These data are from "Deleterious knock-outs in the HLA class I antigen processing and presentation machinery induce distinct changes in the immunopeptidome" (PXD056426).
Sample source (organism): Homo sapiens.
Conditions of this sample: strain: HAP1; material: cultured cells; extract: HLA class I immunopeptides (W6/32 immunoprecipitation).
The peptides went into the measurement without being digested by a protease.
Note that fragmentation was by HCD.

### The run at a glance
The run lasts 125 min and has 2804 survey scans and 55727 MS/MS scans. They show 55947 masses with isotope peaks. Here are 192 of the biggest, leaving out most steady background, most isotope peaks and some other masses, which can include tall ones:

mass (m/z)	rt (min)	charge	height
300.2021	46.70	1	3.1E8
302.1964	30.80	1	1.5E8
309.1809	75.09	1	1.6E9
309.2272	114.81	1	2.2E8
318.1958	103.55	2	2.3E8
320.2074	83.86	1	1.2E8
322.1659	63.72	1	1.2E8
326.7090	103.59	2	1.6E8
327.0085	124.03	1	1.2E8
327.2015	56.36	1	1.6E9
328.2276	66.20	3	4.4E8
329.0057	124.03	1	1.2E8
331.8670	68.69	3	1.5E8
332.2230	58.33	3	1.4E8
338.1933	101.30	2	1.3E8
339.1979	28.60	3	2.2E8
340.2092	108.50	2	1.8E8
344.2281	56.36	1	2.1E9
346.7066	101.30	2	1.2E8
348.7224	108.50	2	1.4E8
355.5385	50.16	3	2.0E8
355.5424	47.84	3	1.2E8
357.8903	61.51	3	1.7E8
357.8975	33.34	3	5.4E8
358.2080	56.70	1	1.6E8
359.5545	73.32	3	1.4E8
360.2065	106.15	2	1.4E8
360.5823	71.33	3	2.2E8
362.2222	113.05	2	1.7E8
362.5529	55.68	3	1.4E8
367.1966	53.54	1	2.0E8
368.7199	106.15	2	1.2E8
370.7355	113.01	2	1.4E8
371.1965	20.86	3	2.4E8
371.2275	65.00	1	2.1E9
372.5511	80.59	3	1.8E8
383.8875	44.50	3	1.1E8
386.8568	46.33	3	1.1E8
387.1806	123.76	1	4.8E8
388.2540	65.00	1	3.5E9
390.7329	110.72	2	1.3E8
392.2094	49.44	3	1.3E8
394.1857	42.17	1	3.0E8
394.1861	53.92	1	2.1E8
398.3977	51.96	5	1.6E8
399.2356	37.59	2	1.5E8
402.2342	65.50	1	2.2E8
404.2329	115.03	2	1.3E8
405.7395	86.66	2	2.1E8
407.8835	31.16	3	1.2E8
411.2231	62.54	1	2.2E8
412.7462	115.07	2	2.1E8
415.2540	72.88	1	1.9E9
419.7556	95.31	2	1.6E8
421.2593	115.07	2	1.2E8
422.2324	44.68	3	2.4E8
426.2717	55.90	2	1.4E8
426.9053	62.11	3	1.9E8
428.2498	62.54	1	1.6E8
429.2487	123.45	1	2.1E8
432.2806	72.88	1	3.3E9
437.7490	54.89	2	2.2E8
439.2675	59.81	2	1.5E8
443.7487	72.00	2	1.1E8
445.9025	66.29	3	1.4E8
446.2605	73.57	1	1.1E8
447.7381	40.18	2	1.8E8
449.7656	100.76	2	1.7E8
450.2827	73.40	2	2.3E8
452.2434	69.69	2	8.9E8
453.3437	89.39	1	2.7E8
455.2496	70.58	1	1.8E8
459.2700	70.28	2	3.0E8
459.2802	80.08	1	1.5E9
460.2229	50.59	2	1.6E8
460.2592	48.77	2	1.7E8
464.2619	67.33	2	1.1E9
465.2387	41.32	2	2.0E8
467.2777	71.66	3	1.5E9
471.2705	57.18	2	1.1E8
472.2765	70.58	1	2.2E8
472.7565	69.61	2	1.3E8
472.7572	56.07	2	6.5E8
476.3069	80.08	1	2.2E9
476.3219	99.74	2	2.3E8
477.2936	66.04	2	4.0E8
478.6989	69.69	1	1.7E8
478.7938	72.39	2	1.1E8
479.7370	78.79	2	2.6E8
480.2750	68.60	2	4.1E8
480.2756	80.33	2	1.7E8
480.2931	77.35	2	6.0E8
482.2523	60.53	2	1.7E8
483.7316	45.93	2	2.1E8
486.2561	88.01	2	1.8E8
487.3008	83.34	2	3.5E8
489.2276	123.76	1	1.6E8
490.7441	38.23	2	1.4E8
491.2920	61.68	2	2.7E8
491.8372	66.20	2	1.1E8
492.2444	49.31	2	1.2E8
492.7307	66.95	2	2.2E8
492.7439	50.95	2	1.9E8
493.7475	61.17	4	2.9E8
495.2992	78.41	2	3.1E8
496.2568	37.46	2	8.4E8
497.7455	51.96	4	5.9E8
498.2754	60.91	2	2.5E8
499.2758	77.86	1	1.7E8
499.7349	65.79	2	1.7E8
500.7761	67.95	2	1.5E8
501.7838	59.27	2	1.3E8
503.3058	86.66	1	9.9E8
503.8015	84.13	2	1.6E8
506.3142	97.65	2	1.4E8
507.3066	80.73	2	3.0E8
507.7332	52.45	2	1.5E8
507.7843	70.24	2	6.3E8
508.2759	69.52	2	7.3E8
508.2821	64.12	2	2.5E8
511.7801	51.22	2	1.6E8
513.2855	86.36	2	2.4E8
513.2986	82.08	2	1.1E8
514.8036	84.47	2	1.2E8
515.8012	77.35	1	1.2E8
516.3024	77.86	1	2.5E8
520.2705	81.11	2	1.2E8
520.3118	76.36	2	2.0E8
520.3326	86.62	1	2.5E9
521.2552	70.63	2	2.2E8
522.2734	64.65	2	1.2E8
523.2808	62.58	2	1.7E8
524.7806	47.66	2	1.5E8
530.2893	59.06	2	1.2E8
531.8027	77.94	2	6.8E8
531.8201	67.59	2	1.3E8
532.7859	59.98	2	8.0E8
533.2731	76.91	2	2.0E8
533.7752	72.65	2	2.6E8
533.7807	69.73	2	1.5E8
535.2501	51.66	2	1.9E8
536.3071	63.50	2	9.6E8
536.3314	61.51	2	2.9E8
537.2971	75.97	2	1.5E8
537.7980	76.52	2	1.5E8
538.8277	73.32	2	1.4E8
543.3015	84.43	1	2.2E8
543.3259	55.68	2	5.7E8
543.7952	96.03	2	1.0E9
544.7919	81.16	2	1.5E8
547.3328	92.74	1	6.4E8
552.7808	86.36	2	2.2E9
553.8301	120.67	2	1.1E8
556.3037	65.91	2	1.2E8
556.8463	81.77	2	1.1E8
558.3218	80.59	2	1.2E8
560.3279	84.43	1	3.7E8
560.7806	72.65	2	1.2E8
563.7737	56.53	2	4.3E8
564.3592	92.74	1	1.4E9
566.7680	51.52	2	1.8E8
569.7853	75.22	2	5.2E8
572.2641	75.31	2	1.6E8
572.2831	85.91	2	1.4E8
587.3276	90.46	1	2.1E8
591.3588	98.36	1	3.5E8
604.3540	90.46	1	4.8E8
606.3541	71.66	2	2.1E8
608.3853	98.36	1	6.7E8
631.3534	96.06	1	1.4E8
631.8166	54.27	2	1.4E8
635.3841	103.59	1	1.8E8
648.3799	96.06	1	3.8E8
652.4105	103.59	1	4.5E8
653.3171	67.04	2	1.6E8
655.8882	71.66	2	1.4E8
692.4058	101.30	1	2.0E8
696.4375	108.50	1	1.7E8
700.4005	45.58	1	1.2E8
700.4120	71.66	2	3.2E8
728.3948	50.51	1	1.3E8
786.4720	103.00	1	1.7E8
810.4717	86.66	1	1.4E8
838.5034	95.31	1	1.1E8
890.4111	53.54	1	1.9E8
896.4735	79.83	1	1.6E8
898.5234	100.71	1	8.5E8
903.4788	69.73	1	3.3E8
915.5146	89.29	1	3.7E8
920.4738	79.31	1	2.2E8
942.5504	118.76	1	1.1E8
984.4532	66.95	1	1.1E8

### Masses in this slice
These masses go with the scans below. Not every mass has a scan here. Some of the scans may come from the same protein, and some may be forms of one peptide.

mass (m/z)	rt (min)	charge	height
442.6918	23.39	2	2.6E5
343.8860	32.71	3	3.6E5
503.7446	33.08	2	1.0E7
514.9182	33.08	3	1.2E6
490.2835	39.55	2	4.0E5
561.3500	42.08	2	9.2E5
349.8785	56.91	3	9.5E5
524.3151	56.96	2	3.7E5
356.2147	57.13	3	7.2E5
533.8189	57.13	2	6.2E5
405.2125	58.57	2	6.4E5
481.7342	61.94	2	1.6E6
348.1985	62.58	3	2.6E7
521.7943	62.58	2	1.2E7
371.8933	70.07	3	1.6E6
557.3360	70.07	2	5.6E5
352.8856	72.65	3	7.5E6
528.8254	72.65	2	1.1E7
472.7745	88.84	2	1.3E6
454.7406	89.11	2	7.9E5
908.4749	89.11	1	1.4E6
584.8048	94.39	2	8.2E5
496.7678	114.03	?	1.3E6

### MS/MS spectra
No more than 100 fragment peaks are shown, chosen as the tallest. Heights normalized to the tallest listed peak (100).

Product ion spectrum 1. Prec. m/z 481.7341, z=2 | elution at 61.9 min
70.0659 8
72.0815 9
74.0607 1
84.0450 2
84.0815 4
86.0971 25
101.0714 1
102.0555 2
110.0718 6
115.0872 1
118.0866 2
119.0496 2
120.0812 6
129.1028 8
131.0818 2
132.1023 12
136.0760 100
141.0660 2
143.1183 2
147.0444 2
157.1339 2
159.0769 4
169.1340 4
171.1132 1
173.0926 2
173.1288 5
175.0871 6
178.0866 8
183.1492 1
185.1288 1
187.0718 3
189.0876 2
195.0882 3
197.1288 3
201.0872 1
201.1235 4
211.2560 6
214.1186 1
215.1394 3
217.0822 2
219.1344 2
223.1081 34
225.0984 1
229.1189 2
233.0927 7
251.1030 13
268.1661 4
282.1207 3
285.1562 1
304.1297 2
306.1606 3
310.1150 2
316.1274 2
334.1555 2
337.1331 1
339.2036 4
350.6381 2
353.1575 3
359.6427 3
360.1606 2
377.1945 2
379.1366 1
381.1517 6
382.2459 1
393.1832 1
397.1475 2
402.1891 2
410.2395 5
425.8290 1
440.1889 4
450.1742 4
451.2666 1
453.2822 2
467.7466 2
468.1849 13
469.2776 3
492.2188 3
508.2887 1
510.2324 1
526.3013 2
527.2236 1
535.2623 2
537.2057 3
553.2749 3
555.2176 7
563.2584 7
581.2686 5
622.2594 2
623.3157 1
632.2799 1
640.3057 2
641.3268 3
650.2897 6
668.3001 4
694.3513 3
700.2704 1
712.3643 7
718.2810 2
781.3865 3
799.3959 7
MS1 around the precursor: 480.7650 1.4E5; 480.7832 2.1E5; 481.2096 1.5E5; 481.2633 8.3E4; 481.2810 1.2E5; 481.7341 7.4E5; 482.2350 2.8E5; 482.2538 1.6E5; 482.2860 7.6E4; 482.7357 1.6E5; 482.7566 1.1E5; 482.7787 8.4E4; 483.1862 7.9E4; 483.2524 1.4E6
Peak annotations: 86.10: Imm-L/I; 110.07: Imm-H; 131.08: internal SA-CO; 132.10: y1; 136.08: Imm-Y; 141.07: internal SA-H2O; 159.08: internal SA; 173.13: internal SI-CO; 187.07: internal AD; 195.09: internal GH; 201.12: internal SI; 223.11: a2; 225.10: internal HS; 233.09: b2-H2O; 251.10: b2; 282.12: internal GHS; 304.13: b3-H2O; 310.12: internal DGH; 316.13: b6^2; 350.64: b7-H2O^2; 359.64: b7^2; 381.15: internal ADGH; 397.15: internal DGHS; 451.27: y4-H2O; 469.28: y4; 508.29: y5-H2O; 526.30: y5; 623.32: y6-H2O; 641.33: y6; 694.35: y7-H2O; 700.27: b7-H2O; 712.36: y7; 718.28: b7; 781.39: y8-H2O; 799.40: y8
Interpretation: YSADGHSIL
ID confidence: 0.99

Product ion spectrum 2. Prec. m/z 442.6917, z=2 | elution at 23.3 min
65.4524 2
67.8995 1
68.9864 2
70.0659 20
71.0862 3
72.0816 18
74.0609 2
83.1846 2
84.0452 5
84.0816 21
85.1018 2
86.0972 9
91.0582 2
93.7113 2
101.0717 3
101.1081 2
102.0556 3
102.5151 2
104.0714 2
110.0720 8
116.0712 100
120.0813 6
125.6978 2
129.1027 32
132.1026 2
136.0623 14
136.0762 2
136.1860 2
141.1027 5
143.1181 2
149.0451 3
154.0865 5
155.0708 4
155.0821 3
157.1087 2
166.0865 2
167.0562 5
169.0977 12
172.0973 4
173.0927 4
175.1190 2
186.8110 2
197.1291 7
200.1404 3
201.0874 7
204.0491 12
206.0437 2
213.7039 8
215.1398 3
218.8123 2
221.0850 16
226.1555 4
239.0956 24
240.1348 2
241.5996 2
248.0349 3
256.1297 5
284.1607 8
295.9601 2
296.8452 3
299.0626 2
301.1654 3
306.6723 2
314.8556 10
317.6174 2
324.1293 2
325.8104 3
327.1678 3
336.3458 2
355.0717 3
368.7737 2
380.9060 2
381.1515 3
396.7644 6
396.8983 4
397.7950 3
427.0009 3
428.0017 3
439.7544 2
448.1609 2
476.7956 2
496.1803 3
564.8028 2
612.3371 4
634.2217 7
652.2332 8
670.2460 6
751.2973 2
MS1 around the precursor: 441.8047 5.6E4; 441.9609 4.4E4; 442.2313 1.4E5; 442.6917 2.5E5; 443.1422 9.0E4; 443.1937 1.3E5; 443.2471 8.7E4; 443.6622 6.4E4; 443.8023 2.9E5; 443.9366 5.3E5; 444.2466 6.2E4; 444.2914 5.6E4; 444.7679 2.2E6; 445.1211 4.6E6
Peak annotations: 70.07: Imm-P; 72.08: Imm-V; 84.05: Imm-E-H2O; 102.06: Imm-E; 110.07: Imm-H; 116.07: y1; 197.13: y2-H2O; 215.14: y2; 284.16: y3-H2O; 324.13: b3; 381.15: b4; 496.18: b5; 652.23: b7-H2O; 670.25: b7; 751.30: b8-H2O
Interpretation: GEHGDSSVP
ID confidence: 0.98

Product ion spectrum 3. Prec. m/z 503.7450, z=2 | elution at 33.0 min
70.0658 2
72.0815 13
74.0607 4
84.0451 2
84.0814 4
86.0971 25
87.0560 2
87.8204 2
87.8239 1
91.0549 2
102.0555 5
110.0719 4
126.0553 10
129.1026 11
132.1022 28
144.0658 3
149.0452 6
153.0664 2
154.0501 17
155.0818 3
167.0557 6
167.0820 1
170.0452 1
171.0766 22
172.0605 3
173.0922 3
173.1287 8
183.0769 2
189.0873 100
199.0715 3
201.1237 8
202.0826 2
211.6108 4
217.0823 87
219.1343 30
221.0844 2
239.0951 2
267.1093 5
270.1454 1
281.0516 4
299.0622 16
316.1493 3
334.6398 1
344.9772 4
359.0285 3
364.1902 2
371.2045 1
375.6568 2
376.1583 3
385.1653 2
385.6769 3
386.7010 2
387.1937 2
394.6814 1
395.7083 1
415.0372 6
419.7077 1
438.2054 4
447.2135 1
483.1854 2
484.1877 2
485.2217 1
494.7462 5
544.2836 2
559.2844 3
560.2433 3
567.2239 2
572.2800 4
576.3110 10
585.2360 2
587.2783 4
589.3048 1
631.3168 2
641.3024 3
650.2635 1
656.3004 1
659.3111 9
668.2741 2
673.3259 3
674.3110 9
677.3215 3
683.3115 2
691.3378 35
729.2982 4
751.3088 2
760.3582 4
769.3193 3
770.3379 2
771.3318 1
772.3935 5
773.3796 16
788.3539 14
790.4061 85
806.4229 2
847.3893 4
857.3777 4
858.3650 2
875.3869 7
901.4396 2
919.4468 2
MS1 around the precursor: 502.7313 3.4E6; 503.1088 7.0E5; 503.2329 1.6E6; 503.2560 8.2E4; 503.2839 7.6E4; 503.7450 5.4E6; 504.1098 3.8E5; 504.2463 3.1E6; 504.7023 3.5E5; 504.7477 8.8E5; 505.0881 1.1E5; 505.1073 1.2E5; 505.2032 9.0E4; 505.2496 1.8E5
Peak annotations: 72.08: Imm-V; 84.05: Imm-E-H2O; 86.10: Imm-L/I; 87.06: Imm-N; 102.06: Imm-E; 132.10: y1; 189.09: a2; 199.07: b2-H2O; 201.12: y2-H2O; 202.08: internal SN; 217.08: b2; 219.13: y2; 316.15: b3; 371.20: internal VDR; 385.68: b7-H2O^2; 386.70: y7-H2O^2; 387.19: y7-NH3^2; 394.68: b7^2; 395.71: y7^2; 559.28: y5-NH3; 576.31: y5; 587.28: b5; 656.30: b6-H2O; 673.33: y6-H2O; 674.31: b6; 691.34: y6; 760.36: a7; 770.34: b7-H2O; 771.33: b7-NH3; 772.39: y7-H2O; 773.38: y7-NH3; 788.35: b7; 790.41: y7; 847.39: a8; 857.38: b8-H2O; 858.37: b8-NH3; 875.39: b8; 901.44: y8-H2O; 919.45: y8
Interpretation: SEVDRSNSL
ID confidence: 0.99

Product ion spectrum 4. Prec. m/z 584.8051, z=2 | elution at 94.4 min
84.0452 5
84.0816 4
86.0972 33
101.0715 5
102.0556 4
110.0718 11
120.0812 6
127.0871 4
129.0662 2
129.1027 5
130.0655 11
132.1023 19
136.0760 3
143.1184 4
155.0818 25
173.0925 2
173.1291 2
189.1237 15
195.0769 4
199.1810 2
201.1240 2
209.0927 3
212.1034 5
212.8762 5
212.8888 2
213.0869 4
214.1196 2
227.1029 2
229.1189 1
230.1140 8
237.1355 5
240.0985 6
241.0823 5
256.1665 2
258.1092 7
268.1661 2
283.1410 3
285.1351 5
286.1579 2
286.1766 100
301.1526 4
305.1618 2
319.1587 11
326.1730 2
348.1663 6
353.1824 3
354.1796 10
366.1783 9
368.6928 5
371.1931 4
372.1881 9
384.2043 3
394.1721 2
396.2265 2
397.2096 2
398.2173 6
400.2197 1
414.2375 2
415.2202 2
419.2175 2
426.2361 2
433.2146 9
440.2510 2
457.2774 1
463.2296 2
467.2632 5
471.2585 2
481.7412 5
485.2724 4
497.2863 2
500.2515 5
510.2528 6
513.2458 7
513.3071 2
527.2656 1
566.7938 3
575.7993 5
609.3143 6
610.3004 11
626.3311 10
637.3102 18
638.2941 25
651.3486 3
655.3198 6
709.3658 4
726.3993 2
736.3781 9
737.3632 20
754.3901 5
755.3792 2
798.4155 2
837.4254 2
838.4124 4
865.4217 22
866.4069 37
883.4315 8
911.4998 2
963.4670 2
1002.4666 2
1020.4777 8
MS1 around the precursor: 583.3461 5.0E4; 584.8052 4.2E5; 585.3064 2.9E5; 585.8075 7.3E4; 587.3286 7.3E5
Peak annotations: 84.05: Imm-E-H2O; 86.10: Imm-L/I; 101.07: a1; 102.06: Imm-E; 110.07: Imm-H; 120.08: Imm-F; 127.09: internal PG-CO; 132.10: y1; 155.08: internal PG; 189.12: y2; 201.12: internal VE-CO; 209.09: internal EP-H2O; 227.10: internal EP; 229.12: internal VE; 230.11: a2; 237.14: internal HV; 240.10: b2-H2O; 241.08: b2-NH3; 258.11: b2; 268.17: y3-H2O; 285.14: internal FH; 286.18: y3; 319.16: b5-H2O^2; 326.17: internal VEP; 348.17: internal HVE-H2O; 353.18: b3-H2O; 366.18: internal HVE; 368.69: b6-H2O^2; 371.19: b3; 384.20: internal FHV; 397.21: y4-H2O; 398.22: internal LFH; 415.22: y4; 433.21: b7-H2O^2; 463.23: internal HVEP; 481.74: b8-H2O^2; 497.29: internal LFHV; 500.25: b4-H2O; 510.25: b9-H2O^2; 513.25: internal FHVE; 527.27: internal ELFH; 575.80: prec-H2O^2; 637.31: b5-H2O; 638.29: b5-NH3; 651.35: y6; 655.32: b5; 726.40: a6; 736.38: b6-H2O; 737.36: b6-NH3; 754.39: b6; 798.42: y7; 865.42: b7-H2O; 866.41: b7-NH3; 883.43: b7; 911.50: y8; 963.47: b8-NH3; 1020.48: b9-NH3
Interpretation: QELFHVEPGL
ID confidence: 0.99

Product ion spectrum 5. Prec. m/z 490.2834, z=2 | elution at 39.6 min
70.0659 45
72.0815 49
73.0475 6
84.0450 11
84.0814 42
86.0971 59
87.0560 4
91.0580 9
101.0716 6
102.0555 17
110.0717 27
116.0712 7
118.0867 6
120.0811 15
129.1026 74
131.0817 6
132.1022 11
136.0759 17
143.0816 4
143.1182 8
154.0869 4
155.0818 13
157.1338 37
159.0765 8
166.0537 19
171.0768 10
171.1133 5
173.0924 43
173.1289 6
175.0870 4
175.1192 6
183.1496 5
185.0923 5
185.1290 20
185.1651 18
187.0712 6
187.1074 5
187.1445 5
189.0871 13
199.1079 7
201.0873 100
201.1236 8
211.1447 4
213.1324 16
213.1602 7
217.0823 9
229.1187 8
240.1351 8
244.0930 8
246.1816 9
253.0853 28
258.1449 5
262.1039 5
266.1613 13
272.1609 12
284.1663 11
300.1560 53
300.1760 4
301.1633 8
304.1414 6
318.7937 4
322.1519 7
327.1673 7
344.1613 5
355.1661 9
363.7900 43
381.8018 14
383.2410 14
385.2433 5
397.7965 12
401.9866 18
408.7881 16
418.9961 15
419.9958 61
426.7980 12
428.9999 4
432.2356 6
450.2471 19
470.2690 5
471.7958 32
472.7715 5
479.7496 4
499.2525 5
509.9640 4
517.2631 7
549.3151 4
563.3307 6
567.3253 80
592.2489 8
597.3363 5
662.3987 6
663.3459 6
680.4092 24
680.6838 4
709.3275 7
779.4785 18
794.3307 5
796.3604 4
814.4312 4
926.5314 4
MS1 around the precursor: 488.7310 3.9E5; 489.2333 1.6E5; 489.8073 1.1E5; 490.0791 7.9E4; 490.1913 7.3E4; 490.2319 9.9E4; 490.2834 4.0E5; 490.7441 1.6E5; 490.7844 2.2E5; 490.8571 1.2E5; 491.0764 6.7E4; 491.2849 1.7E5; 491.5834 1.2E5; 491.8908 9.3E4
Peak annotations: 70.07: Imm-P; 72.08: Imm-V; 84.05: Imm-E-H2O; 84.08: Imm-K-NH3; 86.10: Imm-L/I; 102.06: Imm-E; 110.07: Imm-H; 118.09: y1; 173.09: a2; 201.09: b2; 246.18: y2; 272.16: a3; 284.17: y5^2; 300.16: b3; 304.14: internal PSH-H2O; 322.15: internal PSH; 383.24: y3; 450.25: internal PSHK; 470.27: y4; 549.32: y5-H2O; 567.33: y5; 662.40: y6-H2O; 680.41: y6; 779.48: y7
Interpretation: AEVLPSHKV
ID confidence: 0.99

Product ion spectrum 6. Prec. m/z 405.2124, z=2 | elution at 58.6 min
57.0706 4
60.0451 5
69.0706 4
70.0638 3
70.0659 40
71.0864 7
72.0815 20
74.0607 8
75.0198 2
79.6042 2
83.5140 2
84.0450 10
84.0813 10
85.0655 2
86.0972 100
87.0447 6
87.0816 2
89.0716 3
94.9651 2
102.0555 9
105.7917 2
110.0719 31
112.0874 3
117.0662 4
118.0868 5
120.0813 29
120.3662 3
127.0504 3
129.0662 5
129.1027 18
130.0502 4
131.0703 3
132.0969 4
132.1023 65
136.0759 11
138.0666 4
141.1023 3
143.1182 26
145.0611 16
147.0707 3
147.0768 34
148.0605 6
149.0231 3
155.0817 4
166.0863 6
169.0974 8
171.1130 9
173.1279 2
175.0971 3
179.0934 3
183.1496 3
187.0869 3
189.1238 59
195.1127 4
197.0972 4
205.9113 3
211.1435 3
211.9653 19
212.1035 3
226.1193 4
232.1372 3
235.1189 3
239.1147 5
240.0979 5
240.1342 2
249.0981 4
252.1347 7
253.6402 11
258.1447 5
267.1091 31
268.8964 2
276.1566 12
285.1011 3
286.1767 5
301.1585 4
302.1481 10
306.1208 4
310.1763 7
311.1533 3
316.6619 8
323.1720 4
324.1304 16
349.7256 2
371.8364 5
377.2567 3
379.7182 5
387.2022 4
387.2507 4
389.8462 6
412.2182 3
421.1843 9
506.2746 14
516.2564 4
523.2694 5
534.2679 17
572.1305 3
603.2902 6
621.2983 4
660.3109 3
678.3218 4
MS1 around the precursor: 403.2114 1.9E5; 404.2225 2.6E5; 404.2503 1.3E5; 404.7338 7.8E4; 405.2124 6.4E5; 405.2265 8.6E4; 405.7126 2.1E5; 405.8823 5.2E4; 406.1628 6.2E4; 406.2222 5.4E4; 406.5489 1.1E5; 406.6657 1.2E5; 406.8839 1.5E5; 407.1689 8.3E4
Peak annotations: 60.05: Imm-S; 70.07: Imm-P; 84.05: Imm-E-H2O; 86.10: Imm-L/I; 102.06: Imm-E; 110.07: Imm-H; 117.07: internal SG-CO; 127.05: internal SG-H2O; 132.10: y1; 145.06: internal SG; 155.08: internal GP; 171.11: y2-H2O; 183.15: internal PI-CO; 189.12: y2; 211.14: internal PI; 239.11: a2; 249.10: b2-H2O; 258.14: y3-H2O; 267.11: b2; 276.16: y3; 302.15: b6-H2O^2; 306.12: b3-H2O; 311.15: b6^2; 324.13: b3; 421.18: b4; 506.27: a5; 516.26: b5-H2O; 534.27: b5; 603.29: b6-H2O; 621.30: b6; 660.31: b7-H2O; 678.32: b7
Interpretation: HEGPISGL
ID confidence: 0.99

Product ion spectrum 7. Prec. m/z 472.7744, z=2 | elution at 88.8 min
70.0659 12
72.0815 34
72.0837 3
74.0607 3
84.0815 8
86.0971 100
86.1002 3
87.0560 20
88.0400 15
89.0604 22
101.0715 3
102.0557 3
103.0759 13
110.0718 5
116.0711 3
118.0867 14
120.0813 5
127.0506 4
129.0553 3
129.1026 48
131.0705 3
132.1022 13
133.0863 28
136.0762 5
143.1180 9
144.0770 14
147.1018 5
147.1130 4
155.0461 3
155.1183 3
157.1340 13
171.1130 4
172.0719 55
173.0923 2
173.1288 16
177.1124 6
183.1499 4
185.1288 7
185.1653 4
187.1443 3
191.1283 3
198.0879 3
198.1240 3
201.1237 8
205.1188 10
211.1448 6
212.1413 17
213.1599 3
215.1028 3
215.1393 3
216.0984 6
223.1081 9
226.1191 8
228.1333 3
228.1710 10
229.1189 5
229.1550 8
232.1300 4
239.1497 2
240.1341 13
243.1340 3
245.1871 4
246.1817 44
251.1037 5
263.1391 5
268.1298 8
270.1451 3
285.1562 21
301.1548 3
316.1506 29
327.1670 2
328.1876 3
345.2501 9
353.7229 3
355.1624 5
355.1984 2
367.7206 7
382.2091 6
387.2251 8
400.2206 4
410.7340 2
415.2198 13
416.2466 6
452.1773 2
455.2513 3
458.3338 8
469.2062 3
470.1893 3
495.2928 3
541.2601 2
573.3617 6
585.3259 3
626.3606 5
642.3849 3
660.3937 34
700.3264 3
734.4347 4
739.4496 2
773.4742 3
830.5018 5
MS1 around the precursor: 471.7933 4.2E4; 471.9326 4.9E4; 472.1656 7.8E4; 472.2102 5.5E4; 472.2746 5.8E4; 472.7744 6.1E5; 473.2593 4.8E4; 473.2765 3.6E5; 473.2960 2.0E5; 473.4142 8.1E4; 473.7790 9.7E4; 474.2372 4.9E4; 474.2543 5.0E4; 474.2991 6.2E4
Peak annotations: 72.08: Imm-V; 84.08: Imm-K-NH3; 86.10: Imm-L/I; 87.06: a1; 88.04: Imm-D; 118.09: y1; 143.12: internal GI-CO; 144.08: a2; 155.05: b2-NH3; 171.11: internal GI; 172.07: b2; 173.13: internal IS-CO; 185.17: internal LV-CO; 201.12: internal IS; 213.16: internal LV; 228.17: y2-H2O; 229.12: internal DL; 229.16: y2-NH3; 246.18: y2; 268.13: b3-NH3; 285.16: b3; 316.15: internal ISD; 328.19: internal DLV; 345.25: y3; 355.16: b4-NH3; 415.22: internal SDLV; 458.33: y4; 469.21: b5-H2O; 470.19: b5-NH3; 573.36: y5; 642.38: y6-H2O; 660.39: y6; 773.47: y7; 830.50: y8
Interpretation: NGISDLVKV
ID confidence: 0.99

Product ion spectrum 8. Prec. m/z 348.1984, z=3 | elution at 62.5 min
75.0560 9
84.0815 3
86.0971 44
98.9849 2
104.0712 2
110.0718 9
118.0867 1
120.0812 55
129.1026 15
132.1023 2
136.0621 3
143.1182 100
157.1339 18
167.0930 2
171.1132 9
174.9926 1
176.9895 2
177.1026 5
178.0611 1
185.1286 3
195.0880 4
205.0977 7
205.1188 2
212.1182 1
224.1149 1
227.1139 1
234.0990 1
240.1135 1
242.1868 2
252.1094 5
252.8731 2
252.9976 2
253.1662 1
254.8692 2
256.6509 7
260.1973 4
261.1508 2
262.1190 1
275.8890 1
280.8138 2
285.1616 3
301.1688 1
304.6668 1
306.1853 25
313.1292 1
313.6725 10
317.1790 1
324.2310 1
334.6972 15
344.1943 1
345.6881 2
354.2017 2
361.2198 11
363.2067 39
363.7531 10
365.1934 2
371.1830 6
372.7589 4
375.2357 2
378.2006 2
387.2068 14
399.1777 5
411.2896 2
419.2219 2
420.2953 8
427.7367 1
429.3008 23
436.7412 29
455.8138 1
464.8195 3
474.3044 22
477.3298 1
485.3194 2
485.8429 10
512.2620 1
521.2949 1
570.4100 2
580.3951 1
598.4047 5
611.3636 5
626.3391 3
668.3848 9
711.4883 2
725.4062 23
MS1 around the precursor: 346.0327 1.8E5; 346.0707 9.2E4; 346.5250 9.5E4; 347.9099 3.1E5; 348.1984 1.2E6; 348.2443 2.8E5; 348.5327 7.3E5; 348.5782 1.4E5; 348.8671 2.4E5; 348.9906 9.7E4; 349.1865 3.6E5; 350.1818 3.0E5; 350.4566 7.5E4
Peak annotations: 86.10: Imm-L/I; 110.07: Imm-H; 118.09: y1; 120.08: Imm-F; 143.12: a2; 167.09: internal GH-CO; 171.11: b2; 177.10: internal FG-CO; 195.09: internal GH; 205.10: internal FG; 205.12: y2; 252.11: internal GGH; 262.12: internal FGG; 306.19: y5^2; 334.70: y6^2; 344.19: y3-NH3; 354.20: y7-H2O^2; 361.22: y3; 363.21: y7^2; 365.19: internal GGHI; 399.18: internal FGGH; 427.74: y8-H2O^2; 436.74: y8^2; 474.30: y4; 611.36: y5; 668.38: y6; 725.41: y7
Interpretation: GIFGGHIRSV
ID confidence: 0.99

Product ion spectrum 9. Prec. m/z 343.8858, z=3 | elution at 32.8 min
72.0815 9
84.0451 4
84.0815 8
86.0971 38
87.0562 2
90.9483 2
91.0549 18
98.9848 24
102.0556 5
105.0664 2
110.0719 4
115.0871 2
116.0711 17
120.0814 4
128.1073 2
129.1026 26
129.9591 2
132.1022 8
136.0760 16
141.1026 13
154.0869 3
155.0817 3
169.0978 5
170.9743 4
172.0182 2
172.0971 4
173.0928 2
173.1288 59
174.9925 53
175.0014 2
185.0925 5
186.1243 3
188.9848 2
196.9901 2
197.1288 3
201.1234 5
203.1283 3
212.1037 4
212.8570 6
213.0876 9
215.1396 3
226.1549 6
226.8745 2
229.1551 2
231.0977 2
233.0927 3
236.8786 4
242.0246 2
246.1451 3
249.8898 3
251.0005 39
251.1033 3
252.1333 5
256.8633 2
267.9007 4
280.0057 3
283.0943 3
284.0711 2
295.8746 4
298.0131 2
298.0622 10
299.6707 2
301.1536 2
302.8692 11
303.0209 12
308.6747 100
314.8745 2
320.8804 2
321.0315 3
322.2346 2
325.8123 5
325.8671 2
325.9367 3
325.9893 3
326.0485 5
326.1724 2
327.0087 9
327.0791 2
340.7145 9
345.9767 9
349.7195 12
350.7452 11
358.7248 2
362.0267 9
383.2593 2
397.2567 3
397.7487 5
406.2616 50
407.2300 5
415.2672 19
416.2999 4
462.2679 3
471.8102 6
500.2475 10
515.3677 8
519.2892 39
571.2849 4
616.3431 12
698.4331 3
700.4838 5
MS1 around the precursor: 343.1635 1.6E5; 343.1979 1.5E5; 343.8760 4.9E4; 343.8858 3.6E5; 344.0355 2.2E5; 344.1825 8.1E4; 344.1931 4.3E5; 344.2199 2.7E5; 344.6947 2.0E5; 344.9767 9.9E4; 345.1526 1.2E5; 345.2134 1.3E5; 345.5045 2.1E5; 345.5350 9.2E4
Peak annotations: 72.08: Imm-V; 84.05: Imm-E-H2O; 84.08: Imm-K-NH3; 86.10: Imm-L/I; 102.06: Imm-E; 132.10: y1; 173.13: a2; 201.12: b2; 314.87: y8^3; 322.23: y5^2; 350.75: y6^2; 406.26: y7-H2O^2; 415.27: y7^2; 416.30: y3; 471.81: y8^2; 515.37: y4; 700.48: y6
Interpretation: SIEGKVRKL
ID confidence: 0.99

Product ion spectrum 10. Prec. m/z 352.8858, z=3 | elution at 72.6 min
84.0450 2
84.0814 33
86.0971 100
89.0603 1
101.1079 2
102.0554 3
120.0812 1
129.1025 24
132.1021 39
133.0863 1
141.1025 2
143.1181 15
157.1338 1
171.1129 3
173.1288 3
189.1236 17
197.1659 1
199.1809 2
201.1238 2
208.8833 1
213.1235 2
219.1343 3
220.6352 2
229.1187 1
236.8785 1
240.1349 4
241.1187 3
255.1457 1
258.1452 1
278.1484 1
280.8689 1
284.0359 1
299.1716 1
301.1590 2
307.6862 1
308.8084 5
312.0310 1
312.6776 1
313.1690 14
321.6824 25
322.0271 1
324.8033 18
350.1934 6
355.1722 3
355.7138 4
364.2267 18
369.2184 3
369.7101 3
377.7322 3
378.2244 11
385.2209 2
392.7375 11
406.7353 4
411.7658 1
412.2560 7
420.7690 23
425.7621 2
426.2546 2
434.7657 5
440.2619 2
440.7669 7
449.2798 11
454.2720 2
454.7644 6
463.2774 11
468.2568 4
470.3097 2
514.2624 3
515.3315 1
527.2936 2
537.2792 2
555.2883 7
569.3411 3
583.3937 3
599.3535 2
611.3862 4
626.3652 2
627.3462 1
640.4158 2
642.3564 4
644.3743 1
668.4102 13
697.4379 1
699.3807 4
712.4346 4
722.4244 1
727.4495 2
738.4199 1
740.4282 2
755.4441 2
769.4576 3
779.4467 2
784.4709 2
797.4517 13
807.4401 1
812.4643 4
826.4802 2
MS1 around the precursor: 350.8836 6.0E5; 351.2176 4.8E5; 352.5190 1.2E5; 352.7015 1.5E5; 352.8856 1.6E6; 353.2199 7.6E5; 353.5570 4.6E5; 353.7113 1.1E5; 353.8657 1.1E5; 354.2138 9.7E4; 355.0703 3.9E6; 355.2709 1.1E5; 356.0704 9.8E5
Peak annotations: 84.05: Imm-E-H2O; 84.08: Imm-K-NH3; 86.10: Imm-L/I; 101.11: a1; 102.06: Imm-E; 132.10: y1; 171.11: y2-H2O; 189.12: y2; 201.12: internal EV-CO; 229.12: internal EV; 240.13: b2-H2O; 241.12: b2-NH3; 258.15: b2; 312.68: b5-H2O^2; 313.17: b5-NH3^2; 321.68: b5^2; 369.22: b6-H2O^2; 369.71: b6-NH3^2; 378.22: b6^2; 385.22: internal VER; 425.76: b7-H2O^2; 426.25: b7-NH3^2; 434.77: b7^2; 454.27: b8-H2O^2; 454.76: b8-NH3^2; 463.28: b8^2; 514.26: internal EVER; 642.36: b5; 727.45: a6; 738.42: b6-NH3; 755.44: b6
Interpretation: KEVERILGL
ID confidence: 0.98

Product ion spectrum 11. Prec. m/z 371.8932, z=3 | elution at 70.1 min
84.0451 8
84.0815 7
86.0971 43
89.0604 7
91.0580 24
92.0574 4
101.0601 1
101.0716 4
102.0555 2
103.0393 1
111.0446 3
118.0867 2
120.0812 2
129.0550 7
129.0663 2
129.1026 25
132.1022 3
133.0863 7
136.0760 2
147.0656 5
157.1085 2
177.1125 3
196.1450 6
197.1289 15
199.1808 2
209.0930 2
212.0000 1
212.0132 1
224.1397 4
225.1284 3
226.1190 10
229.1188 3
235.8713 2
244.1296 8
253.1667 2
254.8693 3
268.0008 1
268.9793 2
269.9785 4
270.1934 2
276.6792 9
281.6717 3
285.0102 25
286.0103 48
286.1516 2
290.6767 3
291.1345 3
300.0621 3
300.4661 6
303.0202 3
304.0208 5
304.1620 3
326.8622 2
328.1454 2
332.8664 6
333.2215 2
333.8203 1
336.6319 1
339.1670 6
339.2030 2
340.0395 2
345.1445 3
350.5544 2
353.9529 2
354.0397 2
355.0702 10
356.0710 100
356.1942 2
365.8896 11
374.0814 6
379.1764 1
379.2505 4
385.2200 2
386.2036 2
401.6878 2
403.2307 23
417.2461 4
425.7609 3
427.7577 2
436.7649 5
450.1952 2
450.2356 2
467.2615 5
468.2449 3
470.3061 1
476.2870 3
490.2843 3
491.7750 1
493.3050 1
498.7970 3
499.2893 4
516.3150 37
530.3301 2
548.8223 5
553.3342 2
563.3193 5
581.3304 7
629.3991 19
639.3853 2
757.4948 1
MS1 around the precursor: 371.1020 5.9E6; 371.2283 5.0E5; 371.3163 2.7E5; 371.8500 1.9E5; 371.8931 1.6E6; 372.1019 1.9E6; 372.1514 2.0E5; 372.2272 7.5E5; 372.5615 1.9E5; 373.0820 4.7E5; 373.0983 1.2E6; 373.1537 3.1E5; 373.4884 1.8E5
Peak annotations: 84.05: Imm-E-H2O; 84.08: Imm-K-NH3; 86.10: Imm-L/I; 101.07: a1; 102.06: Imm-E; 118.09: y1; 224.14: b2-H2O; 229.12: y2-H2O; 290.68: b5-H2O^2; 339.17: b3-H2O; 365.89: prec-H2O^3; 379.25: y6^2; 385.22: y3-H2O; 386.20: y3-NH3; 403.23: y3; 425.76: b7-NH3^2; 427.76: y7-H2O^2; 436.76: y7^2; 467.26: b4-H2O; 468.24: b4-NH3; 490.28: b8-NH3^2; 493.31: y8^2; 498.80: b8^2; 499.29: y4-NH3; 516.32: y4; 581.33: b5-NH3; 629.40: y5; 757.49: y6
Interpretation: QLDKLIREV
ID confidence: 0.99

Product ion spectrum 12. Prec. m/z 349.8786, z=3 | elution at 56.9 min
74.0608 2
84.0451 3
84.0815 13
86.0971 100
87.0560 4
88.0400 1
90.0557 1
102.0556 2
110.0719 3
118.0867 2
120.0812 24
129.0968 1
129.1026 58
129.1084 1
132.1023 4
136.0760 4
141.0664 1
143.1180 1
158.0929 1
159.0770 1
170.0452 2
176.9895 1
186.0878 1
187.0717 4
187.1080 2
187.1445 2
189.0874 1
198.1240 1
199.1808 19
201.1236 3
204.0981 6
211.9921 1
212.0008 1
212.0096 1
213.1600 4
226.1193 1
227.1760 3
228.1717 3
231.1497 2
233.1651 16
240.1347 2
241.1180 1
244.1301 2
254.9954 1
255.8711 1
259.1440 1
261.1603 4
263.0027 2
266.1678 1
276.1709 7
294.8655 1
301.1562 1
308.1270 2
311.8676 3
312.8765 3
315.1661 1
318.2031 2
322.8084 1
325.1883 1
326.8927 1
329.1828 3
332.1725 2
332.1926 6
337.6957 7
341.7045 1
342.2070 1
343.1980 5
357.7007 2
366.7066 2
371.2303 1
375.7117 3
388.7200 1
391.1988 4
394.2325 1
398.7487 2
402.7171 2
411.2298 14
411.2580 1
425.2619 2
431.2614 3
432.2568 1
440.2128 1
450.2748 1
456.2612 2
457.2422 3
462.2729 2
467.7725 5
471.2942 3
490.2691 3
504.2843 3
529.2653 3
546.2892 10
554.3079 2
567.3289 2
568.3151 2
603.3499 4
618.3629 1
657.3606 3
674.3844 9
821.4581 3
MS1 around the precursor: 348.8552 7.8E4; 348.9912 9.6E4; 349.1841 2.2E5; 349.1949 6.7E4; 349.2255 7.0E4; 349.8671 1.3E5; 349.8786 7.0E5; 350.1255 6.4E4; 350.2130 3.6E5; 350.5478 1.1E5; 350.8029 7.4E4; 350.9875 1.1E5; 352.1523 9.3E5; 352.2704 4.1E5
Peak annotations: 84.08: Imm-K-NH3; 86.10: Imm-L/I; 87.06: Imm-N; 88.04: Imm-D; 90.06: y1; 120.08: Imm-F; 186.09: y2-H2O; 187.07: y2-NH3; 199.18: a2; 204.10: y2; 227.18: b2; 228.17: internal VK; 233.17: internal LF-CO; 244.13: internal KD; 261.16: internal LF; 276.17: internal FK; 315.17: y3-NH3; 329.18: y6-NH3^2; 332.19: y3; 337.70: y6^2; 343.20: internal KDV; 391.20: internal FKD; 402.72: y7-NH3^2; 411.23: y7^2; 431.26: y4; 457.24: internal DVKN; 467.77: y8^2; 471.29: internal KDVK; 490.27: internal FKDV; 504.28: internal LFKD; 529.27: y5-NH3; 546.29: y5; 657.36: y6-NH3; 674.38: y6; 821.46: y7
Interpretation: LLFKDVKNA
ID confidence: 0.99

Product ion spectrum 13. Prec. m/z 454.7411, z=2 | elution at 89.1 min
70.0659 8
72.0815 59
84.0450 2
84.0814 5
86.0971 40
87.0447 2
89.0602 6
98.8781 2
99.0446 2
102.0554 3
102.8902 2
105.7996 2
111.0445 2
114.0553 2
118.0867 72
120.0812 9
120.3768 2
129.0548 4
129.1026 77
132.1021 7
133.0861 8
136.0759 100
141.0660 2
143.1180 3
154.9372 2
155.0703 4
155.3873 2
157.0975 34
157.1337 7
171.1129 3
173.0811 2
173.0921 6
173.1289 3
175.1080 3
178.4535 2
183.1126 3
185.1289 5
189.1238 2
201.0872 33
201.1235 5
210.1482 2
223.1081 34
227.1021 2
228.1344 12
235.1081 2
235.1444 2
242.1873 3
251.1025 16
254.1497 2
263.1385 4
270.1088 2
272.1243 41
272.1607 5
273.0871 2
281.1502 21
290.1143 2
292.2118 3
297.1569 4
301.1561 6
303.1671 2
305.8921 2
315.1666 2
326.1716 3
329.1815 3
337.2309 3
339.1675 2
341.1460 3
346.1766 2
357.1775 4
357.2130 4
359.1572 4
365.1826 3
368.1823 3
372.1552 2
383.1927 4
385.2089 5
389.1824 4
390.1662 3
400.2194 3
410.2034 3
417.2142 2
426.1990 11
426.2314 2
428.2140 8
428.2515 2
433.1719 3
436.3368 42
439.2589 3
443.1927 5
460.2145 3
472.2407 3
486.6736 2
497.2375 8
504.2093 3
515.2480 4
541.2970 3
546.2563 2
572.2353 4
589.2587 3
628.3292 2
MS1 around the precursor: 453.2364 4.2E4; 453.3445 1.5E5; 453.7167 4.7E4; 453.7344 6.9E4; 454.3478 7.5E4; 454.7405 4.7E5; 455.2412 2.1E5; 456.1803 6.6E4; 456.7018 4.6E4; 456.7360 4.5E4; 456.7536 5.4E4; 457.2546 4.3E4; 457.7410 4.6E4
Peak annotations: 72.08: Imm-V; 84.05: Imm-E-H2O; 86.10: Imm-L/I; 102.06: Imm-E; 118.09: y1; 129.10: a2; 136.08: Imm-Y; 143.12: internal VA-CO; 157.10: b2; 157.13: internal AI-CO; 171.11: internal VA; 173.09: internal AE-CO; 173.13: internal IS-CO; 183.11: internal IS-H2O; 185.13: internal AI; 201.09: internal AE; 201.12: internal IS; 223.11: internal SY-CO; 228.13: b3; 251.10: internal SY; 254.15: internal AIS-H2O; 263.14: y2-H2O; 272.12: internal AEA; 272.16: internal AIS; 281.15: y2; 329.18: a4; 339.17: b4-H2O; 357.18: b4; 368.18: y3; 385.21: internal AEAI; 400.22: a5; 410.20: b5-H2O; 428.21: b5; 541.30: b6; 628.33: b7
Interpretation: GVAEAISYV
ID confidence: 0.99

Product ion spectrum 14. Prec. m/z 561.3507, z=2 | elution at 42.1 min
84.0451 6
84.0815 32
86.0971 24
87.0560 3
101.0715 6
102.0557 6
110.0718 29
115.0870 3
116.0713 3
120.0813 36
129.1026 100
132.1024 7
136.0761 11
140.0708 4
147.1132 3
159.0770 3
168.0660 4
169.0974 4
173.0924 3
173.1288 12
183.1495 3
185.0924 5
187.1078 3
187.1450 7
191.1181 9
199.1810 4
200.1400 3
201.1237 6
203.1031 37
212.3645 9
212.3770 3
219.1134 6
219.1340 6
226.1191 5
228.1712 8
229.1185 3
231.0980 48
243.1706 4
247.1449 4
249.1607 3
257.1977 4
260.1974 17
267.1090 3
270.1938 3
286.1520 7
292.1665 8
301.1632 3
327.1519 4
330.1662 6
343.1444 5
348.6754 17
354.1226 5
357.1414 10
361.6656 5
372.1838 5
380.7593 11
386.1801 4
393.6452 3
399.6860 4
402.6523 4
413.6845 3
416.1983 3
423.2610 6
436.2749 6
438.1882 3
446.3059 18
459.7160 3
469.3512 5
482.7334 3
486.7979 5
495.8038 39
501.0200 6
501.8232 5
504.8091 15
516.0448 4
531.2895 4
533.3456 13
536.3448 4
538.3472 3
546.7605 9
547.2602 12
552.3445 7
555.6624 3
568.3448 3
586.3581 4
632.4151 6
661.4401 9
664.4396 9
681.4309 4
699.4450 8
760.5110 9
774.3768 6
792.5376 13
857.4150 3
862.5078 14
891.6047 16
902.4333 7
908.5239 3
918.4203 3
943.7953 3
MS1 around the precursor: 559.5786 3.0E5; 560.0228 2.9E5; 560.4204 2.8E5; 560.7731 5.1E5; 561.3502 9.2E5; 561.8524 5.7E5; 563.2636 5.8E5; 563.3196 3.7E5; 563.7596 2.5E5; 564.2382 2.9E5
Peak annotations: 84.05: Imm-E-H2O; 84.08: Imm-K-NH3; 86.10: Imm-L/I; 102.06: Imm-E; 132.10: y1; 136.08: Imm-Y; 203.10: a2; 231.10: b2; 243.17: y2-NH3; 260.20: y2; 330.17: b3; 423.26: y3; 446.31: y7^2; 469.35: internal VKKI; 486.80: b8-H2O^2; 495.80: b8^2; 501.82: y8-H2O^2; 533.35: internal KKIY; 536.34: y4; 552.34: prec-H2O^2; 568.34: b5-H2O; 586.36: b5; 664.44: y5; 681.43: b6-H2O; 699.45: b6; 792.54: y6; 862.51: b7; 891.60: y7
Interpretation: TEVKKIYKL
ID confidence: 0.99

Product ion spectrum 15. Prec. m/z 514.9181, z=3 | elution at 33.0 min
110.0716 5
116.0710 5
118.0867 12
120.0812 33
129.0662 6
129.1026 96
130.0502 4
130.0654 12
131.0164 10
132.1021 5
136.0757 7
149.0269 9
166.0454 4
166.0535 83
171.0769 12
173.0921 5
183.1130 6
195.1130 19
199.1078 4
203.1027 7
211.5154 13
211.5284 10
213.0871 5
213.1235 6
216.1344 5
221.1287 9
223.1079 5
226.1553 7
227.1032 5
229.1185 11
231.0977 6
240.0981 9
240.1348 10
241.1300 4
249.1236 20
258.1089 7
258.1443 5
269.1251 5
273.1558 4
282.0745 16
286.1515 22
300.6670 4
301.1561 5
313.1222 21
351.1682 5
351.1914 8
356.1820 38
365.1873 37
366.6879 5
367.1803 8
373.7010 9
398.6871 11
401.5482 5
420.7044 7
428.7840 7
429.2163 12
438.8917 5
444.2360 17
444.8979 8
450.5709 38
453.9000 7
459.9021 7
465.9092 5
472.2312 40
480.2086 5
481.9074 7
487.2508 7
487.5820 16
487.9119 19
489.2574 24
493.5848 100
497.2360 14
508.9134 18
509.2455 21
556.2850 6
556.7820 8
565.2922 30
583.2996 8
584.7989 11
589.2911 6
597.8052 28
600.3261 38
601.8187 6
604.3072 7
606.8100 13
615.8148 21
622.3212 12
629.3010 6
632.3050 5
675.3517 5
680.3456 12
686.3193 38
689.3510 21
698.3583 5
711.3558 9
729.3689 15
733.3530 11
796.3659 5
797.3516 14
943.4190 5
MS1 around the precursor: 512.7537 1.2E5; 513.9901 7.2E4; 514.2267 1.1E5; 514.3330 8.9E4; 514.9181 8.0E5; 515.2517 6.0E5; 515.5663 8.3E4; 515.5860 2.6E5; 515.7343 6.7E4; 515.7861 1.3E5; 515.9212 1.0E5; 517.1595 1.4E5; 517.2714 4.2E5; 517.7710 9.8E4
Peak annotations: 120.08: Imm-F; 166.05: y1; 216.13: internal SK; 240.10: internal EQ-H2O; 240.13: internal KE-H2O; 249.12: y2-CH4SO; 258.11: internal EQ; 258.14: internal KE; 269.13: b2-NH3; 273.16: internal GSK; 286.15: b2; 300.67: b4^2; 313.12: y2; 356.18: b5-H2O^2; 365.19: b5^2; 398.69: y7-H2O^2; 420.70: b6-NH3^2; 429.22: b6^2; 444.24: a3; 472.23: b3; 493.58: prec-CH4SO^3; 508.91: prec-H2O^3; 509.25: prec-NH3^3; 556.29: b9-H2O^2; 556.78: b9-NH3^2; 565.29: b9^2; 583.30: b4-NH3; 600.33: b4; 606.81: b10-H2O^2; 615.81: b10^2; 622.32: y6-CH4SO; 629.30: y5; 680.35: b11-H2O^2; 686.32: y6; 689.35: b11^2; 711.36: b5-H2O; 729.37: b5; 796.37: y7-H2O; 797.35: y7-NH3; 943.42: y8
Interpretation: REWKEQGSKTFM(+15.99)
ID confidence: 0.99

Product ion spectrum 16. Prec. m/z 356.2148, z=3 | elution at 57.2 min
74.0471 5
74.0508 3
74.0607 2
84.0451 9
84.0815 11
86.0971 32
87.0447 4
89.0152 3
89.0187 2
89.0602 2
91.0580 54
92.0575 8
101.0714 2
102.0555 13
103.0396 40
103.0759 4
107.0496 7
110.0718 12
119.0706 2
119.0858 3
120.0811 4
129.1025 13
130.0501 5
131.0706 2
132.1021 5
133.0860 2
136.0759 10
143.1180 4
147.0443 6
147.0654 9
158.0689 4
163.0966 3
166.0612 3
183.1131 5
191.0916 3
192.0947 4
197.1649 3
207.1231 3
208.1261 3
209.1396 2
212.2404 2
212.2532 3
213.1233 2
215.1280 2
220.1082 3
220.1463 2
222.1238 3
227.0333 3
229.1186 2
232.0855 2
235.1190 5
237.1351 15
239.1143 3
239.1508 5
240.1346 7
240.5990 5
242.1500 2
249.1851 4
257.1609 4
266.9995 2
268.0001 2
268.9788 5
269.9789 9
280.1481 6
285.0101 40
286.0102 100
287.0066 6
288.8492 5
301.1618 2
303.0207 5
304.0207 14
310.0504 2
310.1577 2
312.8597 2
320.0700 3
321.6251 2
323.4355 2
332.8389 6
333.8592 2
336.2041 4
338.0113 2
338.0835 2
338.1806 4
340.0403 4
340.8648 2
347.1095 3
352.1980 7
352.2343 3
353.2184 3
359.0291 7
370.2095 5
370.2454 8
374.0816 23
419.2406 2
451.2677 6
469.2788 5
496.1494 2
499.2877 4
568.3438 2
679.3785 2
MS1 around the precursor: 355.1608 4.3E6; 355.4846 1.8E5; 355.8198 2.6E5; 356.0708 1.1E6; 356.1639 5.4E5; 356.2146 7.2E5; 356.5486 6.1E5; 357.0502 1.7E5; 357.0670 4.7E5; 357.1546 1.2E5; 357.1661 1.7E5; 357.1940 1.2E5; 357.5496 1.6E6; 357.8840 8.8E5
Peak annotations: 74.06: Imm-T; 84.05: Imm-E-H2O; 84.08: Imm-K-NH3; 86.10: Imm-L/I; 101.07: Imm-Q; 102.06: Imm-E; 110.07: Imm-H; 120.08: b2-H2O^2; 132.10: y1; 239.15: b2-H2O; 240.13: b2-NH3; 257.16: b2; 352.20: y3-H2O; 352.23: b3-H2O; 353.22: b3-NH3; 370.21: y3; 370.25: b3; 451.27: y4-H2O; 469.28: y4; 499.29: b4; 568.34: y5; 679.38: y6-H2O
Interpretation: KQLEVVHTL
ID confidence: 0.99

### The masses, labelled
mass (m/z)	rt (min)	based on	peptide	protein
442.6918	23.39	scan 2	GEHGDSSVP	LDHA (or a close relative)
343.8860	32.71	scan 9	SIEGKVRKL	ATP7B
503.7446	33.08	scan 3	SEVDRSNSL	PCDH18
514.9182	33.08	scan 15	REWKEQGSKTFM(+15.99)	DHCR24
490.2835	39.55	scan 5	AEVLPSHKV	ATP7B (or a close relative)
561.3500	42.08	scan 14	TEVKKIYKL	TPRKB
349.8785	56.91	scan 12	LLFKDVKNA	TPRKB
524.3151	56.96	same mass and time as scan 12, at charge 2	LLFKDVKNA	TPRKB
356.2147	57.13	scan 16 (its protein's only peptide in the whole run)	KQLEVVHTL	UFL1 (rests on one peptide)
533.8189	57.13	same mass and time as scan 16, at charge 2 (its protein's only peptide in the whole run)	KQLEVVHTL	UFL1 (rests on one peptide)
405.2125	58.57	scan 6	HEGPISGL	PWP2
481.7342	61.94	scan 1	YSADGHSIL	PWP2
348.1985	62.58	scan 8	GIFGGHIRSV	USP10
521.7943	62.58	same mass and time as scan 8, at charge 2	GIFGGHIRSV	USP10
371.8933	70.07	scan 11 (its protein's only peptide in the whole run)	QLDKLIREV	SLC30A6 (rests on one peptide)
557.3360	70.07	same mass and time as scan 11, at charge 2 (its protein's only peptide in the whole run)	QLDKLIREV	SLC30A6 (rests on one peptide)
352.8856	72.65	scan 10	KEVERILGL	NSMCE4A
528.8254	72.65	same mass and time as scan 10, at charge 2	KEVERILGL	NSMCE4A
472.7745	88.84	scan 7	NGISDLVKV	LDHA
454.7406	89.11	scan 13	GVAEAISYV	PJA2 (or a close relative)
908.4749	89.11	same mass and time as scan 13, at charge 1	GVAEAISYV	PJA2 (or a close relative)
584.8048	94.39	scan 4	QELFHVEPGL	UHRF1
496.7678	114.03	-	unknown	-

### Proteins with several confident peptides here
- Scans 1 and 6: 2 peptides of Periodic tryptophan protein 2 homolog (PWP2, Q15269). These scans cover residues 500-507 and 613-621 of its 919 residues.
- Scans 2 and 7: 2 peptides of L-lactate dehydrogenase A chain (LDHA, P00338). These scans cover residues 191-199 and 298-306 of its 332 residues. 1 of the peptides could also come from a close relative.
- Scans 5 and 9: 2 peptides of Copper-transporting ATPase 2 (ATP7B, P35670). These scans cover residues 160-168 and 1241-1249 of its 1465 residues. 1 of the peptides could also come from a close relative.
- Scans 12 and 14: 2 peptides of EKC/KEOPS complex subunit TPRKB (TPRKB, Q9Y3C4). These scans cover residues 18-26 and 143-151 of its 175 residues.